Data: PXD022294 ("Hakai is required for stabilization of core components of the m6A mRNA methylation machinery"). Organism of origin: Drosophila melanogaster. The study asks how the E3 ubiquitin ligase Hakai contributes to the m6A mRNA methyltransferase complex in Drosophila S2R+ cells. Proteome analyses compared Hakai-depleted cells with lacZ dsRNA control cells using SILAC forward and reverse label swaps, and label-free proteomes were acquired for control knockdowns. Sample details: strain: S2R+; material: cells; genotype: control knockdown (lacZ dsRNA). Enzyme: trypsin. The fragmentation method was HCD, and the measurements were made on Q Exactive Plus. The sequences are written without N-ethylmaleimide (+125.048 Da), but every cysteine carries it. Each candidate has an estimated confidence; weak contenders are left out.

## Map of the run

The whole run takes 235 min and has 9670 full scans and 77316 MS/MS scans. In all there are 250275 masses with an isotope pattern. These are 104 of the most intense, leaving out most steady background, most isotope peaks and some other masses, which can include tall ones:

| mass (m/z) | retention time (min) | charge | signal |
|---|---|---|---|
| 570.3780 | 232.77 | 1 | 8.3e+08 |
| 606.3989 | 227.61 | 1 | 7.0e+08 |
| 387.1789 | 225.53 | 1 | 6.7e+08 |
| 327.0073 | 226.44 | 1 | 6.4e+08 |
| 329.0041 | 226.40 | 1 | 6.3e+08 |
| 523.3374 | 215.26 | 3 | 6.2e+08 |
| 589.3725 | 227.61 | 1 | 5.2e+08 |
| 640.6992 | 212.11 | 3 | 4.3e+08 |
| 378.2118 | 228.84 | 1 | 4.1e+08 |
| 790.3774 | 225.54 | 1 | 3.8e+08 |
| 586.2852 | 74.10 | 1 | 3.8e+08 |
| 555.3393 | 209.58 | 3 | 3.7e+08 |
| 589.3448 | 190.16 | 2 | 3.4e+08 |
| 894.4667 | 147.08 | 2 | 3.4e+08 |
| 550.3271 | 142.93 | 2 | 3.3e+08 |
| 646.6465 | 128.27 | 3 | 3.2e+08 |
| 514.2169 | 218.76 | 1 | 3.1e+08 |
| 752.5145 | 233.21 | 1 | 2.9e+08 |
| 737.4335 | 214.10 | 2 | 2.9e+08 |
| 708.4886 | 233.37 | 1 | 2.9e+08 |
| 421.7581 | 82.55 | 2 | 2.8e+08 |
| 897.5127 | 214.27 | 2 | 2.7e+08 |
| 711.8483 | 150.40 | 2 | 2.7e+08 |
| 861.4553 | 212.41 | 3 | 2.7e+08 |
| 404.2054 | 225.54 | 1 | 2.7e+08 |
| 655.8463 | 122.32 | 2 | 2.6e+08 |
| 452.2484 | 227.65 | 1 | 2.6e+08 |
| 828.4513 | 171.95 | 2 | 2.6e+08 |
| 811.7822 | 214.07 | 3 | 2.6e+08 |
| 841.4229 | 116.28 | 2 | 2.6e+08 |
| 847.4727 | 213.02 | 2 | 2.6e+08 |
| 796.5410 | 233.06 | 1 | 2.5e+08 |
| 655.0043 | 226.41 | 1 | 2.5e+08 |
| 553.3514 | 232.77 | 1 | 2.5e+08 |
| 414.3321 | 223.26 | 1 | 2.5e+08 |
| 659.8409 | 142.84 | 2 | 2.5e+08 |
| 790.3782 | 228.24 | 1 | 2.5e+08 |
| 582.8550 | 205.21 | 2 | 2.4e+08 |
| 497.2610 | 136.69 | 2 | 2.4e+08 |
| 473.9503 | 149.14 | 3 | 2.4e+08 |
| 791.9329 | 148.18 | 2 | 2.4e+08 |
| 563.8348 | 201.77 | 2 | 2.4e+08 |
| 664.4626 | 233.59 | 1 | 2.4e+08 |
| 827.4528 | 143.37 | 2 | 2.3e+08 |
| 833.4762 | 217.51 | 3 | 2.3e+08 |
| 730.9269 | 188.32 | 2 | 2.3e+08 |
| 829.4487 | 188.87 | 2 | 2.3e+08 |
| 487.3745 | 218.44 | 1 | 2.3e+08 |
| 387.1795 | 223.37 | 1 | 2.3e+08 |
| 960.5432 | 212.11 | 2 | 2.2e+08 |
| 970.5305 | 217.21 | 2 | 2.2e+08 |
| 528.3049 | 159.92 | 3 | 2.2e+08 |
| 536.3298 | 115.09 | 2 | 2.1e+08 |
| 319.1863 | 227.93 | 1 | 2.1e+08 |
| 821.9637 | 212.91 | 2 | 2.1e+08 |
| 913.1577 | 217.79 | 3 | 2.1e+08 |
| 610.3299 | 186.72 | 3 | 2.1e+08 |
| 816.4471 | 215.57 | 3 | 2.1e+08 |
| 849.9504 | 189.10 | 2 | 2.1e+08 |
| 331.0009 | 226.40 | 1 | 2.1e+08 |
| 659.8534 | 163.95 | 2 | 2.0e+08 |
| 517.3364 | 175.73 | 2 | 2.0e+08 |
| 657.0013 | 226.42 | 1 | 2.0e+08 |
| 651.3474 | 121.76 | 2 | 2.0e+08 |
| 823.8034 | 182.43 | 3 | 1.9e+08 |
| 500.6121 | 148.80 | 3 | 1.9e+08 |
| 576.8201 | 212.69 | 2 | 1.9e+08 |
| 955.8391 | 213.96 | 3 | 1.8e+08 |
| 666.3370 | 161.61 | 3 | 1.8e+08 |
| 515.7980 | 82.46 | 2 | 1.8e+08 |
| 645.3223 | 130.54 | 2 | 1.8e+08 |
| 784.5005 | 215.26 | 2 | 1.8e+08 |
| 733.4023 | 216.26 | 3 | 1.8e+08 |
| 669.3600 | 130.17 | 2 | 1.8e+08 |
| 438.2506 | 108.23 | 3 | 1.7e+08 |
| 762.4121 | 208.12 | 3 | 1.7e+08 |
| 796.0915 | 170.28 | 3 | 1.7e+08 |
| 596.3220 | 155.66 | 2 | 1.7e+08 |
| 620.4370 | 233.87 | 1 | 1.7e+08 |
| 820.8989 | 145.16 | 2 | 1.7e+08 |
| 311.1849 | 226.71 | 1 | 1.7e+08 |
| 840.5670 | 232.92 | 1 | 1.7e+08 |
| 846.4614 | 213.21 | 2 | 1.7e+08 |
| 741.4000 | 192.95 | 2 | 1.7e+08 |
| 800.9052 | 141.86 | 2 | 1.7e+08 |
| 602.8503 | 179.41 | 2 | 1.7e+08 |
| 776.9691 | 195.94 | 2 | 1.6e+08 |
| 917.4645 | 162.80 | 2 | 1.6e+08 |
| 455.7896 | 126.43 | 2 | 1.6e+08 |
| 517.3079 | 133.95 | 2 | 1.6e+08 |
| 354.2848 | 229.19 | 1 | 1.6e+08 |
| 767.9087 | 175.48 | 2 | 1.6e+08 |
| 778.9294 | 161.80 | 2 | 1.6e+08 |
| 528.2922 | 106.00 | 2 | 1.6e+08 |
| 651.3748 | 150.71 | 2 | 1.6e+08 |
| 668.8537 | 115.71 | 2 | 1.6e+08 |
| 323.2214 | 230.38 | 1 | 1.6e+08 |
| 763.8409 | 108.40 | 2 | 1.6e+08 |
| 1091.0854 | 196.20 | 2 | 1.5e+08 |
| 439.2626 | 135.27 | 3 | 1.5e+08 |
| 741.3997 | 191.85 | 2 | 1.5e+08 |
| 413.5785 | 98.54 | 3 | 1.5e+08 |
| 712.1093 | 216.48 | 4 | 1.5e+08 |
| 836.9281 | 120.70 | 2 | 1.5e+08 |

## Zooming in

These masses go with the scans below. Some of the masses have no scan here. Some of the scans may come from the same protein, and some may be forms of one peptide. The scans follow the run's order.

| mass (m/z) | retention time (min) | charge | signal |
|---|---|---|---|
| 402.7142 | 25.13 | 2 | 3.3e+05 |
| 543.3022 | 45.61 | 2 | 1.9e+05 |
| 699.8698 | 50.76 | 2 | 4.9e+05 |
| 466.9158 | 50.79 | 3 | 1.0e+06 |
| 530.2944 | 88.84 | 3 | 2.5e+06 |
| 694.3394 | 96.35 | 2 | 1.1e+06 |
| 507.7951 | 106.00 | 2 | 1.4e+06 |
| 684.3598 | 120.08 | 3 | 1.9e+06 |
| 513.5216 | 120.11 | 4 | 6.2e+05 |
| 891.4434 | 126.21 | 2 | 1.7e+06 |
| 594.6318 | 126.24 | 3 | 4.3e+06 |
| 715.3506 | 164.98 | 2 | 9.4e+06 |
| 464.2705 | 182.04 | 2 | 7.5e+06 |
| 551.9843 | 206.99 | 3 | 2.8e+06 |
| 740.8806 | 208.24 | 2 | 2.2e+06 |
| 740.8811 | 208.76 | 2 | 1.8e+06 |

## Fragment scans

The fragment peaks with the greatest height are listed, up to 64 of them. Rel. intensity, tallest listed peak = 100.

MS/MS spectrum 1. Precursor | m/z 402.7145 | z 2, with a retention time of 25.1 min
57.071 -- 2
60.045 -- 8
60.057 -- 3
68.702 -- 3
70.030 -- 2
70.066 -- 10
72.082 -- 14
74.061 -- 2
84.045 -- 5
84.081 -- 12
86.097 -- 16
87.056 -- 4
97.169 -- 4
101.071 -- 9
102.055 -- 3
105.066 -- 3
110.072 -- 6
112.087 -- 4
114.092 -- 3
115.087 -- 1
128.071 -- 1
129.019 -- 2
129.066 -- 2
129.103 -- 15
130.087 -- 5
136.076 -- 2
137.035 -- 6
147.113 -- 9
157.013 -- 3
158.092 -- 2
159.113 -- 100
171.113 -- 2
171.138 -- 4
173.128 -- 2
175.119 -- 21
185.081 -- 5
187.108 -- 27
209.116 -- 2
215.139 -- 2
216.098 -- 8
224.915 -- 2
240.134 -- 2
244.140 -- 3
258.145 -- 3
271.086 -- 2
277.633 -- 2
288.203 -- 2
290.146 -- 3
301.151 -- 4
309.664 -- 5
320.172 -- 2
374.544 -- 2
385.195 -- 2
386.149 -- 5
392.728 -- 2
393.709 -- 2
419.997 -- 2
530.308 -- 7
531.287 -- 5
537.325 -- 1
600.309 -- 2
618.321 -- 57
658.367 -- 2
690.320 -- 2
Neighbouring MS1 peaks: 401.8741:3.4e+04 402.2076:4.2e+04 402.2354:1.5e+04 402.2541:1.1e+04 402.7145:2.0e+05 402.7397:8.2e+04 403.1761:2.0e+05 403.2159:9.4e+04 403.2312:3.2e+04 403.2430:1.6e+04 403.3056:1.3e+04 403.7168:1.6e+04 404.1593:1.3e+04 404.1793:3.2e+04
Rank 1: SVSQIDR (prob. 0.35)
Protein: NPC1 protein (Npc1a, Q9U5W1), if the peptide is right
Assigned peaks: y1 = 175.119, y2 = 290.146, y4 = 531.287, y5 = 618.321, y5(2+) = 309.664, b2 = 187.108, y1-NH3 = 158.092, y5-H2O = 600.309, y5-NH3(2+) = 301.151, a1 = 60.045, a2 = 159.113, p-H2O(2+) = 393.709, internal SQ = 216.098, V immonium = 72.082, Q-NH3 immonium = 84.045, L/I immonium = 86.097, Q immonium = 101.071, R-NH3 immonium = 112.087

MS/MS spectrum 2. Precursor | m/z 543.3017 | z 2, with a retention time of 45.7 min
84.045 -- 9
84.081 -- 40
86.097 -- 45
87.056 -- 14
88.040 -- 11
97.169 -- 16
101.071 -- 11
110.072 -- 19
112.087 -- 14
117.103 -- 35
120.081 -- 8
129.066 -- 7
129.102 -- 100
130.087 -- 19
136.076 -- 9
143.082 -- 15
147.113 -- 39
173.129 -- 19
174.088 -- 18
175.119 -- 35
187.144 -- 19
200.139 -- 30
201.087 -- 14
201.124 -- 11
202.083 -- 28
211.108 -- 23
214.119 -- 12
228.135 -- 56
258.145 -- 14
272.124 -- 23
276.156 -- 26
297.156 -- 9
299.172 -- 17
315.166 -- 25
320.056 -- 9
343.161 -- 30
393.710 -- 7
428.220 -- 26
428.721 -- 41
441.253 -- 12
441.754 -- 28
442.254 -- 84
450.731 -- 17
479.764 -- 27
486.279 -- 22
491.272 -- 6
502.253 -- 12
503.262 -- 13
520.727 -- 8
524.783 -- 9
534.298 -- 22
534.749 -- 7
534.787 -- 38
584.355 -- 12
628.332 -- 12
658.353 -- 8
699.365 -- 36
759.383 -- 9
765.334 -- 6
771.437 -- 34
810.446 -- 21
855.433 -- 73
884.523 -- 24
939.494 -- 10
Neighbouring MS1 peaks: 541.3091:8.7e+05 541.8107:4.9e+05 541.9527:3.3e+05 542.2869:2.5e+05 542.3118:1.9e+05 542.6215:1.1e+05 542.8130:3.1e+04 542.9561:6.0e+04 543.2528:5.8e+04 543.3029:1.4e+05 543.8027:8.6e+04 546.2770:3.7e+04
Rank 1: NSLLRPEEK (prob. 0.99)
Protein: NPC1 protein (Npc1a, Q9U5W1)
Assigned peaks: y1 = 147.113, y2 = 276.156, y4 = 502.253, y5 = 658.353, y6 = 771.437, y7 = 884.523, y8(2+) = 486.279, b2 = 202.083, b3 = 315.166, b5 = 584.355, b7 = 810.446, b8 = 939.494, y1-H2O = 129.102, y1-NH3 = 130.087, y2-H2O = 258.145, b3-H2O = 297.156, a1 = 87.056, a2 = 174.088, p-H2O(2+) = 534.298, p-NH3(2+) = 534.787, E-H2O immonium = 84.045, K-NH3 immonium = 84.081, L/I immonium = 86.097, R-NH3 immonium = 112.087

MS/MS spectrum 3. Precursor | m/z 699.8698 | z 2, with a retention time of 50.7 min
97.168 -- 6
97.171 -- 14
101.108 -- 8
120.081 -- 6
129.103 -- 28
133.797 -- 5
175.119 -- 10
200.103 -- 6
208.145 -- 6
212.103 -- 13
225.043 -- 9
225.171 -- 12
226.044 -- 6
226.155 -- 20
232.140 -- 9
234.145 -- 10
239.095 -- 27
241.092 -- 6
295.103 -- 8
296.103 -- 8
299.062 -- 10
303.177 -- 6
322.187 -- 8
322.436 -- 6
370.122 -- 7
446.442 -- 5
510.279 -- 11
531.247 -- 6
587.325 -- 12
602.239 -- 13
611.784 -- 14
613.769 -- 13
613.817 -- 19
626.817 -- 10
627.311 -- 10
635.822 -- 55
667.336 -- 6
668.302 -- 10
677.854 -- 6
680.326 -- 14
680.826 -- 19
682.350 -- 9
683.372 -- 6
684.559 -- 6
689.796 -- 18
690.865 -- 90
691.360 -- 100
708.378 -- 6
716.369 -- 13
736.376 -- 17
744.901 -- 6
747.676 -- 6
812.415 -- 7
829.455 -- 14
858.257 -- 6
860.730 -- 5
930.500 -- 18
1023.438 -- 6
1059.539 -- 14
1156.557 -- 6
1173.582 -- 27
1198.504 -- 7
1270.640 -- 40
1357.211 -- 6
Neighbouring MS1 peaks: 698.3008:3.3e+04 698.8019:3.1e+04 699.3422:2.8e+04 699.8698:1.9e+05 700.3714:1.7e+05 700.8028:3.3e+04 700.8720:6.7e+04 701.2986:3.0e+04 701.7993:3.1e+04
Rank 1: KPNETLEQQVGR (prob. 0.99)
Protein: NPC1 protein (Npc1a, Q9U5W1)
Assigned peaks: y1 = 175.119, y2 = 232.140, y5 = 587.325, y6 = 716.369, y7 = 829.455, y8 = 930.500, y9 = 1059.539, y10 = 1173.582, y11 = 1270.640, y11(2+) = 635.822, b2 = 226.155, b6 = 683.372, b7 = 812.415, y10-NH3 = 1156.557, y11-H2O(2+) = 626.817, y11-NH3(2+) = 627.311, b2-H2O = 208.145, b3-H2O = 322.187, a1 = 101.108, p-H2O(2+) = 690.865, p-NH3(2+) = 691.360, internal PN = 212.103

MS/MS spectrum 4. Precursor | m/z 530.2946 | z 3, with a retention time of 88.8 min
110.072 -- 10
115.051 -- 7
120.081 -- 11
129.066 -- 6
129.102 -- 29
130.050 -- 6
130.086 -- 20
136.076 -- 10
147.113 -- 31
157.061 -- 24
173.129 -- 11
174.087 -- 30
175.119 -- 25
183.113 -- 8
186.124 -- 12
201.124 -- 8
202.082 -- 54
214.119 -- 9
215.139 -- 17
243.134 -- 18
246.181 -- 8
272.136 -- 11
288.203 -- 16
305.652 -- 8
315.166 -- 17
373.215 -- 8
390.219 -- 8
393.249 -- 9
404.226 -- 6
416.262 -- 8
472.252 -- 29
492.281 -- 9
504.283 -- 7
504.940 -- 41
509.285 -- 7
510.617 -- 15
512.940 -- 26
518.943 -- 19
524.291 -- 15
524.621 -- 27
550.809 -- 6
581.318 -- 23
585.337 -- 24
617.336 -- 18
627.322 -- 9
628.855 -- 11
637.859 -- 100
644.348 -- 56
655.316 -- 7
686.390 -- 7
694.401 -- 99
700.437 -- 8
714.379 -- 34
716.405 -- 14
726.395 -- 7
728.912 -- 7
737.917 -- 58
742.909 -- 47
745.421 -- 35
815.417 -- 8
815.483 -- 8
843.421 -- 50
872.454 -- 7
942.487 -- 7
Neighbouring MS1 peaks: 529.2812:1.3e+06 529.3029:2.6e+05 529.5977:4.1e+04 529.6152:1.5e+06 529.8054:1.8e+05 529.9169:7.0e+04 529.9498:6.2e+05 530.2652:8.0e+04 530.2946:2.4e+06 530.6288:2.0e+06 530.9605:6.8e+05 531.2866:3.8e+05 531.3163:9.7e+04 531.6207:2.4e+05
Relative to scan 2, the neutral mass is about 503.27 Da heavier. Shared peaks include scan 2's b2, b3 and y1. Moved by the same mass, divided by the ion's charge: that scan's y8(2+) to 737.917 (y12(2+) here).
Rank 1: NSLLRPEEKEFVK (prob. 0.99)
Protein: NPC1 protein (Npc1a, Q9U5W1)
Assigned peaks: y1 = 147.113, y2 = 246.181, y3 = 393.249, y6(2+) = 390.219, y9(2+) = 581.318, y10(2+) = 637.859, y11(2+) = 694.401, y12(2+) = 737.917, y12(3+) = 492.281, b2 = 202.082, b3 = 315.166, y1-H2O = 129.102, y1-NH3 = 130.086, y4-H2O = 504.283, y10-H2O(2+) = 628.855, y12-H2O(2+) = 728.912, a2 = 174.087, p-H2O(3+) = 524.291, p-NH3(3+) = 524.621, internal SL-CO = 173.129, internal SL-H2O = 183.113, internal SL = 201.124, F immonium = 120.081
Probably co-isolated: VRSELEEVNNQLR [z=3] - y1 = 175.119, y2 = 288.203, y3 = 416.262, b4 = 472.252, b5 = 585.337, y5 = 644.348, b6 = 714.379, b7 = 843.421, y7 = 872.454, b8 = 942.487

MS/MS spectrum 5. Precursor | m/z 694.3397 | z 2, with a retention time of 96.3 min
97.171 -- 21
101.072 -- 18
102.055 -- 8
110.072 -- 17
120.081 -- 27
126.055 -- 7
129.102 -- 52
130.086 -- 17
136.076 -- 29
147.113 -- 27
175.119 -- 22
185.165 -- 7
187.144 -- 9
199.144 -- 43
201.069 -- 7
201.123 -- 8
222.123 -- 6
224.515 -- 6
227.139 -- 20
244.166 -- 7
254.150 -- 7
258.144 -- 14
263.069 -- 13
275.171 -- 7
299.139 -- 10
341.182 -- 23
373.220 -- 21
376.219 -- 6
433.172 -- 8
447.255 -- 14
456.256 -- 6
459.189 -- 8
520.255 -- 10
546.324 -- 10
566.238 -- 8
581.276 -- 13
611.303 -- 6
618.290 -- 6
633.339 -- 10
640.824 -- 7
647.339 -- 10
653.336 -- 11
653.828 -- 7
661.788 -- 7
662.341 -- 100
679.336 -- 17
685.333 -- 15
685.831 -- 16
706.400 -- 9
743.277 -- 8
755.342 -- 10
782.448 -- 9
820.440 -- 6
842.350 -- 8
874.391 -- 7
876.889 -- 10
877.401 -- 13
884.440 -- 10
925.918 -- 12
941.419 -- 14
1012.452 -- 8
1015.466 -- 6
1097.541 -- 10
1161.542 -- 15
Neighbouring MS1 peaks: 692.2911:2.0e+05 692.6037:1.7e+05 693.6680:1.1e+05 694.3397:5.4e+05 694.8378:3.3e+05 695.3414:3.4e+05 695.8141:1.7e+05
Rank 1: (-17.03)-QAEFM(+15.99)HVVATQK (prob. 0.99)
Protein: NPC1 protein (Npc1a, Q9U5W1)
Assigned peaks: y1 = 147.113, y2 = 275.171, y3 = 376.219, y4 = 447.255, y5 = 546.324, y7 = 782.448, b4 = 459.189, b6 = 743.277, b7 = 842.350, b8 = 941.419, b9 = 1012.452, y1-H2O = 129.102, y1-NH3 = 130.086, y2-NH3 = 258.144, p-CH4SO(2+) = 662.341, p-H2O(2+) = 685.333, Q immonium = 101.072, E immonium = 102.055, H immonium = 110.072, F immonium = 120.081, p-H2O(2+) 13C = 685.831

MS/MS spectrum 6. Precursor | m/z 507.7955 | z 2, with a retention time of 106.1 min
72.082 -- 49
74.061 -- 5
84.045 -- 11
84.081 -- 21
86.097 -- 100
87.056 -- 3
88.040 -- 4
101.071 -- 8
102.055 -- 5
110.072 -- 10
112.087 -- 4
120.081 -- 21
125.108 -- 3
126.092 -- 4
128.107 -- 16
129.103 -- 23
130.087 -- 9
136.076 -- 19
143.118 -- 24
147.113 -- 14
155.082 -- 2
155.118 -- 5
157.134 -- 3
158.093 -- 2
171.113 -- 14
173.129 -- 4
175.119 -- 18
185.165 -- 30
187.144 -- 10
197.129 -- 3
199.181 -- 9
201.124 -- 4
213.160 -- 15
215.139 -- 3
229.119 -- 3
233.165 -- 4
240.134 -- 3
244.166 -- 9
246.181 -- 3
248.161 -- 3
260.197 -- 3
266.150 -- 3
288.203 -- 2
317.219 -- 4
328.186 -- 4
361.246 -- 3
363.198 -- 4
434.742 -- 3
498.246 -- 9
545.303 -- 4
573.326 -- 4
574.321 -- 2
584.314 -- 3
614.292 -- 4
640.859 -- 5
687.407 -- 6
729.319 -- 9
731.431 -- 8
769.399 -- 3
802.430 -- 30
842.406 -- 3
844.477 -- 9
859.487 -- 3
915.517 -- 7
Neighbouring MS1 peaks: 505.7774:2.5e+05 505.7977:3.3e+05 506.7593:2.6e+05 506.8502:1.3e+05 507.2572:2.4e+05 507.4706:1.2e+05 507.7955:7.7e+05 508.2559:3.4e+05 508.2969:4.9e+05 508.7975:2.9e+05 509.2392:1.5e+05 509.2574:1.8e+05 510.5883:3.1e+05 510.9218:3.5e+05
Rank 1: VLDLQEGIK (prob. 0.99)
Protein: NPC1 protein (Npc1a, Q9U5W1)
Assigned peaks: y1 = 147.113, y2 = 260.197, y3 = 317.219, y5 = 574.321, y6 = 687.407, y7 = 802.430, y8 = 915.517, b2 = 213.160, b3 = 328.186, y1-H2O = 129.103, y1-NH3 = 130.087, a2 = 185.165, internal GI-CO = 143.118, internal GI = 171.113, internal LD-CO = 201.124, internal LD = 229.119, V immonium = 72.082, E-H2O immonium = 84.045, K-NH3 immonium = 84.081, L/I immonium = 86.097, D immonium = 88.040, Q immonium = 101.071, E immonium = 102.055

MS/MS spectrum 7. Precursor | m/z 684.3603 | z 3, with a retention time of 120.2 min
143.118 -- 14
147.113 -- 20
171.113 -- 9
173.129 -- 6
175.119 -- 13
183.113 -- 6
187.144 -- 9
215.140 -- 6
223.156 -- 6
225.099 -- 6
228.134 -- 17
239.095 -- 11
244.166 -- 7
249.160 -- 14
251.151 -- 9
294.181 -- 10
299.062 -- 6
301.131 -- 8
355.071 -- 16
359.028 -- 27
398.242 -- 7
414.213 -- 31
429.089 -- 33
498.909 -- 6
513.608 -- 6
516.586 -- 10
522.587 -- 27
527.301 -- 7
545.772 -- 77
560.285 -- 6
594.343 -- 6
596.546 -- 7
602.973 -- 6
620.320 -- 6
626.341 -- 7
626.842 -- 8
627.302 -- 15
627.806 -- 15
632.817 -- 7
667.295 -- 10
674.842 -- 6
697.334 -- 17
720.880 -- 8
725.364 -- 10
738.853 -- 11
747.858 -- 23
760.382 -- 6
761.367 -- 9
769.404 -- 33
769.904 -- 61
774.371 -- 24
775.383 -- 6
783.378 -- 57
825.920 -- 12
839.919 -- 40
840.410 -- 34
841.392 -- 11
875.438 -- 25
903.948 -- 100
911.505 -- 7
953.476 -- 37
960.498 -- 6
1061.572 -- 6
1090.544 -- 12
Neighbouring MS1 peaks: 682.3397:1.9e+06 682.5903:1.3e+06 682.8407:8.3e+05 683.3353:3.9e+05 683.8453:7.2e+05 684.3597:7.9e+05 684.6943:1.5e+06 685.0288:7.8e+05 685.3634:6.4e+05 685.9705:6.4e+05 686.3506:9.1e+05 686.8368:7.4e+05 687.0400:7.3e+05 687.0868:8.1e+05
Rank 1: LRYHSQAAAEHETALAGIL (prob. 0.90)
Protein: NPC1 protein (Npc1a, Q9U5W1)
Assigned peaks: b11(2+) = 632.817, b12(2+) = 697.334, b13(2+) = 747.858, b14(2+) = 783.378, b15(2+) = 839.919, b16(2+) = 875.438, b17(2+) = 903.948, b18(2+) = 960.498, b13-H2O(2+) = 738.853, b14-H2O(2+) = 774.371

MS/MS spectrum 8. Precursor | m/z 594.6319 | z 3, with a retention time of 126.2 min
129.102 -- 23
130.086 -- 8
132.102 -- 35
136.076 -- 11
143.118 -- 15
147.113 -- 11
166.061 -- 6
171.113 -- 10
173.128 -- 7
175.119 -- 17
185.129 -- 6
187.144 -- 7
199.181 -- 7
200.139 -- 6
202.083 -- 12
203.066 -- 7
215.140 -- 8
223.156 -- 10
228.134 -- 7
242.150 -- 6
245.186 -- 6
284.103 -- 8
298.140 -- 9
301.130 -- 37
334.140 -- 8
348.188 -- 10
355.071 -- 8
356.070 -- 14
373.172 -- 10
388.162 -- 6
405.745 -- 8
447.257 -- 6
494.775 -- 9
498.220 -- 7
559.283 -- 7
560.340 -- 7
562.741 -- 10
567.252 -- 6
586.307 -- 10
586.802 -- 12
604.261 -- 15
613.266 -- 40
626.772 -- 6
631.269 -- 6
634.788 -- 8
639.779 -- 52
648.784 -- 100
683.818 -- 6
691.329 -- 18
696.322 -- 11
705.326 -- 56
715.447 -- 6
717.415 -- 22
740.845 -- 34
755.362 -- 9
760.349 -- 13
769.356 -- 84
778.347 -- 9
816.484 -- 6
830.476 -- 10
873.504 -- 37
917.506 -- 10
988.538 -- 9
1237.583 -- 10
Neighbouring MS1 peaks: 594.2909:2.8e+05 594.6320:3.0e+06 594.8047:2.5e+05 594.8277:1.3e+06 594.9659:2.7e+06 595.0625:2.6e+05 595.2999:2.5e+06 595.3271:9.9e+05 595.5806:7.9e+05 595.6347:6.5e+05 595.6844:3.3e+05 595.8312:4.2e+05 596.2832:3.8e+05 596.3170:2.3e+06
Compared with scan 7, the neutral mass is about 269.19 Da lighter. Shifted by that mass, divided by the ion's charge: that scan's b11(2+) to 498.220 (b9(2+) here), b12(2+) to 562.741 (b10(2+) here), b13(2+) to 613.266 (b11(2+) here), b14(2+) to 648.784 (b12(2+) here), b15(2+) to 705.326 (b13(2+) here).
Rank 1: YHSQAAAEHETALAGIL (prob. 0.99)
Protein: NPC1 protein (Npc1a, Q9U5W1)
Assigned peaks: y1 = 132.102, y2 = 245.186, b2 = 301.130, b3 = 388.162, b9(2+) = 498.220, b10(2+) = 562.741, b11(2+) = 613.266, b12(2+) = 648.784, b13(2+) = 705.326, b14(2+) = 740.845, b15(2+) = 769.356, b11-H2O(2+) = 604.261, b12-H2O(2+) = 639.779, b13-H2O(2+) = 696.322, b15-H2O(2+) = 760.349, internal GI-CO = 143.118, internal GI = 171.113, internal AL = 185.129, internal LAG = 242.150, Y immonium = 136.076

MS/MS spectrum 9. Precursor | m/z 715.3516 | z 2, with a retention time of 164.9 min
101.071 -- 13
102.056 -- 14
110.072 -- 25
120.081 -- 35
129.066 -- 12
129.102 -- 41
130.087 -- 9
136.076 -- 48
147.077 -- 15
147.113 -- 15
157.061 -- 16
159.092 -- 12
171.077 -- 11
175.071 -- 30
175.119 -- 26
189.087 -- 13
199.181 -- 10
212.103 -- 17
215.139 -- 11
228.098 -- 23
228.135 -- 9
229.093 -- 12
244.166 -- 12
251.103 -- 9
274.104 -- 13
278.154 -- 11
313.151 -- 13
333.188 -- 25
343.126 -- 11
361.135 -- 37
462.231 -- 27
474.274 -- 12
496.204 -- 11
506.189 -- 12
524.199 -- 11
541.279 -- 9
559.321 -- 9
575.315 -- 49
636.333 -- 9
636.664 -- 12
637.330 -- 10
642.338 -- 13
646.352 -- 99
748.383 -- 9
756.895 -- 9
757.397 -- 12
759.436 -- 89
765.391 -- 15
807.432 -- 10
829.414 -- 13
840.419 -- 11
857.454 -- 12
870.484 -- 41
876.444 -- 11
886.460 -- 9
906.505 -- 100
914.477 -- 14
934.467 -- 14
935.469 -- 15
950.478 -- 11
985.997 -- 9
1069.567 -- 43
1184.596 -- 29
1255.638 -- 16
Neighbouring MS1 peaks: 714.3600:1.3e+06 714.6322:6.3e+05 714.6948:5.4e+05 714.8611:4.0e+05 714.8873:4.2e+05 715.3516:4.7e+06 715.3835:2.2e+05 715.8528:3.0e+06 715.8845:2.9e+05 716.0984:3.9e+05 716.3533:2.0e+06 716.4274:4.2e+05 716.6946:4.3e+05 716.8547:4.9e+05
Rank 1: SSADYFLALESAR (prob. 0.99)
Protein: NPC1 protein (Npc1a, Q9U5W1)
Assigned peaks: y1 = 175.119, y3 = 333.188, y4 = 462.231, y5 = 575.315, y6 = 646.352, y7 = 759.436, y8 = 906.505, y9 = 1069.567, y10 = 1184.596, y11 = 1255.638, b2 = 175.071, b4 = 361.135, b5 = 524.199, b2-H2O = 157.061, b3-H2O = 228.098, b4-H2O = 343.126, b5-H2O = 506.189, a2 = 147.077, a5 = 496.204, internal SAD = 274.104, E immonium = 102.056, F immonium = 120.081, Y immonium = 136.076

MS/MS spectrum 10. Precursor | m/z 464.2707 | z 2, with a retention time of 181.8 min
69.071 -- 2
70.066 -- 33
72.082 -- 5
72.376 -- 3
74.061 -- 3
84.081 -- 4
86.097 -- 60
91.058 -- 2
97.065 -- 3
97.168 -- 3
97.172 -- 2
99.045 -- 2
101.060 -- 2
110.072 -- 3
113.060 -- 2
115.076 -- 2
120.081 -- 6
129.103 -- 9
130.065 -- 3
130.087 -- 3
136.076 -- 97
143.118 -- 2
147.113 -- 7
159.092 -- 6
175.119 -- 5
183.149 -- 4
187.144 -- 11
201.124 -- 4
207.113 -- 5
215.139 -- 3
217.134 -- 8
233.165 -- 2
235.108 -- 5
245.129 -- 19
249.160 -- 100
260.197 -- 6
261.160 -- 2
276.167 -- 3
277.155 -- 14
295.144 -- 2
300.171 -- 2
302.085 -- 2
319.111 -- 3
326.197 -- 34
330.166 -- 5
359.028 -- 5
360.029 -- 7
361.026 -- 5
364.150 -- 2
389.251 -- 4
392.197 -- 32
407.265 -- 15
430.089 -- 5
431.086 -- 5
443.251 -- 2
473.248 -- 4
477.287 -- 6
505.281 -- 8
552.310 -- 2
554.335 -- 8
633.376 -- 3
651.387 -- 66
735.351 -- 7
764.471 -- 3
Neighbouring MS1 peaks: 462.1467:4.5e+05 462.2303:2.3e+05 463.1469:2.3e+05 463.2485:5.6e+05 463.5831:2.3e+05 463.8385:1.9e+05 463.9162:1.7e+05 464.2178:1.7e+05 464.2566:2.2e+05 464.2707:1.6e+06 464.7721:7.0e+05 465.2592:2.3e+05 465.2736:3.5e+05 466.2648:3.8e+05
Rank 1: YLPFFLK (prob. 0.99)
Protein: NPC1 protein (Npc1a, Q9U5W1)
Assigned peaks: y1 = 147.113, y2 = 260.197, y3 = 407.265, y4 = 554.335, y5 = 651.387, y5(2+) = 326.197, y6 = 764.471, b2 = 277.155, y1-H2O = 129.103, y1-NH3 = 130.087, a2 = 249.160, internal PF-CO = 217.134, internal FL-CO = 233.165, internal PF = 245.129, internal FL = 261.160, internal FF = 295.144, internal PFF = 392.197, internal LPFF = 505.281, P immonium = 70.066, K-NH3 immonium = 84.081, L/I immonium = 86.097, F immonium = 120.081, Y immonium = 136.076

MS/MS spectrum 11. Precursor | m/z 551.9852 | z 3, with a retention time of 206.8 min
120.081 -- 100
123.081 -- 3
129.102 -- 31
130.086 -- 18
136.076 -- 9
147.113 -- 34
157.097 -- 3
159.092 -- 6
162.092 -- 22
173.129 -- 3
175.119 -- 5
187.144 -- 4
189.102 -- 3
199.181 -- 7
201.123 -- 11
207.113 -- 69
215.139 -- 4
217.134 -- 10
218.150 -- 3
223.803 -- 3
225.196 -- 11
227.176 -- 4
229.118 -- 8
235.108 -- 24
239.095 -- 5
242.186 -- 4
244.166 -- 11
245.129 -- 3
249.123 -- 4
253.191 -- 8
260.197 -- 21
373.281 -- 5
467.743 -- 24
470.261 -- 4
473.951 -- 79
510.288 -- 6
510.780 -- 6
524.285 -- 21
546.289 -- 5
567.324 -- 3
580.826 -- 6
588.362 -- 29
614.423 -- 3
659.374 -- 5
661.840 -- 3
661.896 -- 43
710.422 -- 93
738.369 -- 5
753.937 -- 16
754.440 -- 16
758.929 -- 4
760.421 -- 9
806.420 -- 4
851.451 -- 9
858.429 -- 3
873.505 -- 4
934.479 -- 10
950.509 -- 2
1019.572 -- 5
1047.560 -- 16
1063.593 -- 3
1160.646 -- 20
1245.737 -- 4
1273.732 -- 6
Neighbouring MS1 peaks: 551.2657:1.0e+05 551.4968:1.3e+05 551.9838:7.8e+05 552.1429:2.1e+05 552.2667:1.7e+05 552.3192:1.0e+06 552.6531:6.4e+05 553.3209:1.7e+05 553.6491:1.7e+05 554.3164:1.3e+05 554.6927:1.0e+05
Rank 1: FSPFYRLEQIIIK (prob. 0.99)
Protein: NPC1 protein (Npc1a, Q9U5W1)
Assigned peaks: y1 = 147.113, y2 = 260.197, y3 = 373.281, y3(2+) = 187.144, y5 = 614.423, y9(2+) = 588.362, y10(2+) = 661.896, y11(2+) = 710.422, y11(3+) = 473.951, y12(2+) = 753.937, b2 = 235.108, y1-H2O = 129.102, y1-NH3 = 130.086, y2-H2O = 242.186, a2 = 207.113, internal II-CO = 199.181, internal PF-CO = 217.134, internal II = 227.176, internal PF = 245.129, internal PFYRLE = 806.420, F immonium = 120.081, Y immonium = 136.076, y12(2+) 13C = 754.440

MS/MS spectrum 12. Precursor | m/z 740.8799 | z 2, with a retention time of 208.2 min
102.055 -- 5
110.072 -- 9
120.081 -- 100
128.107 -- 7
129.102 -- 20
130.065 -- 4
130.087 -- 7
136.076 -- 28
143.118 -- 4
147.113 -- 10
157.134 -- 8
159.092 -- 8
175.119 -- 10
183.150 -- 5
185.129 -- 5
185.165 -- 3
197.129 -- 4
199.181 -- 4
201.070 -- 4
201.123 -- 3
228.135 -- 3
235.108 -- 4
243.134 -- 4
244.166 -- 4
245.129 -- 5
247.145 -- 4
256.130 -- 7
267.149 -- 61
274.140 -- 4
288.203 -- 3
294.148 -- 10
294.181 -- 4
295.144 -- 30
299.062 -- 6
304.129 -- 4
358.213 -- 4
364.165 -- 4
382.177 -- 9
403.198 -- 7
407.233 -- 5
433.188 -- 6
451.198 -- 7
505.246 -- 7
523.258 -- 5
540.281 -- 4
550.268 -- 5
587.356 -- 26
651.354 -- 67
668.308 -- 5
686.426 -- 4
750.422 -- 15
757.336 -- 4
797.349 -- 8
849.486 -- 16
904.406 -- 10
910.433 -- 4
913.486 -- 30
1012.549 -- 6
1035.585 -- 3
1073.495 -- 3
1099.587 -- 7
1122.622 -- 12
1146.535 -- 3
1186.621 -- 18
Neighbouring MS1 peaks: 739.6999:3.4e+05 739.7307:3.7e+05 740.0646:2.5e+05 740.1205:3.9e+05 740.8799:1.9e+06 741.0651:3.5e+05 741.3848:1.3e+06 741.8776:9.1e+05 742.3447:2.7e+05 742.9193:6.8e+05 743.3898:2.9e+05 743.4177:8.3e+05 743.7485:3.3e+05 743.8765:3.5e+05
Rank 1: FFSSVYVPFLM(+15.99)K (prob. 0.99)
Protein: NPC1 protein (Npc1a, Q9U5W1)
Assigned peaks: y1 = 147.113, y2 = 294.148, y3 = 407.233, y5 = 651.354, y6 = 750.422, y7 = 913.486, y8 = 1012.549, y9 = 1099.587, y10 = 1186.621, b2 = 295.144, b3 = 382.177, y1-H2O = 129.102, y1-NH3 = 130.087, y5-CH4SO = 587.356, y6-CH4SO = 686.426, y7-CH4SO = 849.486, y9-CH4SO = 1035.585, y10-CH4SO = 1122.622, b3-H2O = 364.165, b4-H2O = 451.198, b5-H2O = 550.268, a2 = 267.149, internal VP = 197.129, internal FS = 235.108, internal PF = 245.129, internal SSV-H2O = 256.130, internal SSV = 274.140, internal PFL = 358.213, internal PFLM(+15.99) = 505.246, F immonium = 120.081, Y immonium = 136.076

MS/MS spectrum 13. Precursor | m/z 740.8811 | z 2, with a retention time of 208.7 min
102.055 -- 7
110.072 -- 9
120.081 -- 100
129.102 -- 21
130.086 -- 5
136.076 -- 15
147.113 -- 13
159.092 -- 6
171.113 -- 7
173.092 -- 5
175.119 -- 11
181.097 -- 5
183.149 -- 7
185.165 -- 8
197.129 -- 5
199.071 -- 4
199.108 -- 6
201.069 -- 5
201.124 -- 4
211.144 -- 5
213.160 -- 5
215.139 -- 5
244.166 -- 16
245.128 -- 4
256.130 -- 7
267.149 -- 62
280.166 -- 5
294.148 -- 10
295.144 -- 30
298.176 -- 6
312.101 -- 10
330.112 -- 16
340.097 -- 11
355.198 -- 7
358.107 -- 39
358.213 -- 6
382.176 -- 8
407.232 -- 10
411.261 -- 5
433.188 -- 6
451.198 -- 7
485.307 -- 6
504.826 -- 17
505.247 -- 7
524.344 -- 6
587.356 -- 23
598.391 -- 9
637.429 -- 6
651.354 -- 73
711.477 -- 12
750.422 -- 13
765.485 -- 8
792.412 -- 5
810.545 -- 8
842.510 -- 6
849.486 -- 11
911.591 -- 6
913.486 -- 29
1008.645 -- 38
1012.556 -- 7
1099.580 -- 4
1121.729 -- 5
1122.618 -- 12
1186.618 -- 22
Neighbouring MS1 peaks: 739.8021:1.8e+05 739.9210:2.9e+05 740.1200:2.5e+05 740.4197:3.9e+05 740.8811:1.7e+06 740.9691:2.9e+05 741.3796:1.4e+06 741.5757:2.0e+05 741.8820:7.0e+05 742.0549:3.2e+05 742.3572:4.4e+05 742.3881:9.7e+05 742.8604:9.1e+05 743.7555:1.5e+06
Same precursor as scan 12. Shared peaks include scan 12's y2, y3, y5, y6, y7, y8, y9 and y10.
Rank 1: FFSSVYVPFLM(+15.99)K (prob. 0.99)
Protein: NPC1 protein (Npc1a, Q9U5W1)
Assigned peaks: y1 = 147.113, y2 = 294.148, y3 = 407.232, y5 = 651.354, y6 = 750.422, y7 = 913.486, y8 = 1012.556, y9 = 1099.580, y10 = 1186.618, b2 = 295.144, b3 = 382.176, y1-H2O = 129.102, y1-NH3 = 130.086, y5-CH4SO = 587.356, y7-CH4SO = 849.486, y10-CH4SO = 1122.618, b4-H2O = 451.198, a2 = 267.149, internal VP = 197.129, internal PF = 245.128, internal PFL = 358.213, internal PFLM(+15.99) = 505.247, F immonium = 120.081, Y immonium = 136.076

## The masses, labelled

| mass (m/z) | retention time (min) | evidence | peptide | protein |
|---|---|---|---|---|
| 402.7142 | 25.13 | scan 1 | SVSQIDR (only a guess) | Npc1a, if the peptide is right |
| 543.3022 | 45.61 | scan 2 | NSLLRPEEK | Npc1a |
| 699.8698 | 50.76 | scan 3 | KPNETLEQQVGR | Npc1a |
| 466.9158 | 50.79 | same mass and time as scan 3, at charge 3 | KPNETLEQQVGR | Npc1a |
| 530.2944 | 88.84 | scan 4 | NSLLRPEEKEFVK | Npc1a |
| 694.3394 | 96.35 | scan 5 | (-17.03)-QAEFM(+15.99)HVVATQK | Npc1a |
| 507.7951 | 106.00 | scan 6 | VLDLQEGIK | Npc1a |
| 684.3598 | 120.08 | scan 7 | LRYHSQAAAEHETALAGIL | Npc1a |
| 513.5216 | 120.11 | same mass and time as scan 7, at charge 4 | LRYHSQAAAEHETALAGIL | Npc1a |
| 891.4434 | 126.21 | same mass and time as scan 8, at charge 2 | YHSQAAAEHETALAGIL | Npc1a |
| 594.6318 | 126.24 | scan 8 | YHSQAAAEHETALAGIL | Npc1a |
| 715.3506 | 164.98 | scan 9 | SSADYFLALESAR | Npc1a |
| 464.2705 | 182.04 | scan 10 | YLPFFLK | Npc1a |
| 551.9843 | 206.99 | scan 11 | FSPFYRLEQIIIK | Npc1a |
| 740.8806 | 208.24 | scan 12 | FFSSVYVPFLM(+15.99)K | Npc1a |
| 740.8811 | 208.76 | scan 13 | FFSSVYVPFLM(+15.99)K | Npc1a |

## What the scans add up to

- Scans 2, 3, 4, 5, 6, 7, 8, 9, 10, 11, 12 and 13: 11 peptides of NPC1 protein (Npc1a, Q9U5W1). These scans cover residues 126-137, 402-414, 444-452, 717-728, 821-832, 983-1002, 1046-1058 and 1269-1287 of its 1287 residues. Scan 1 may belong here too.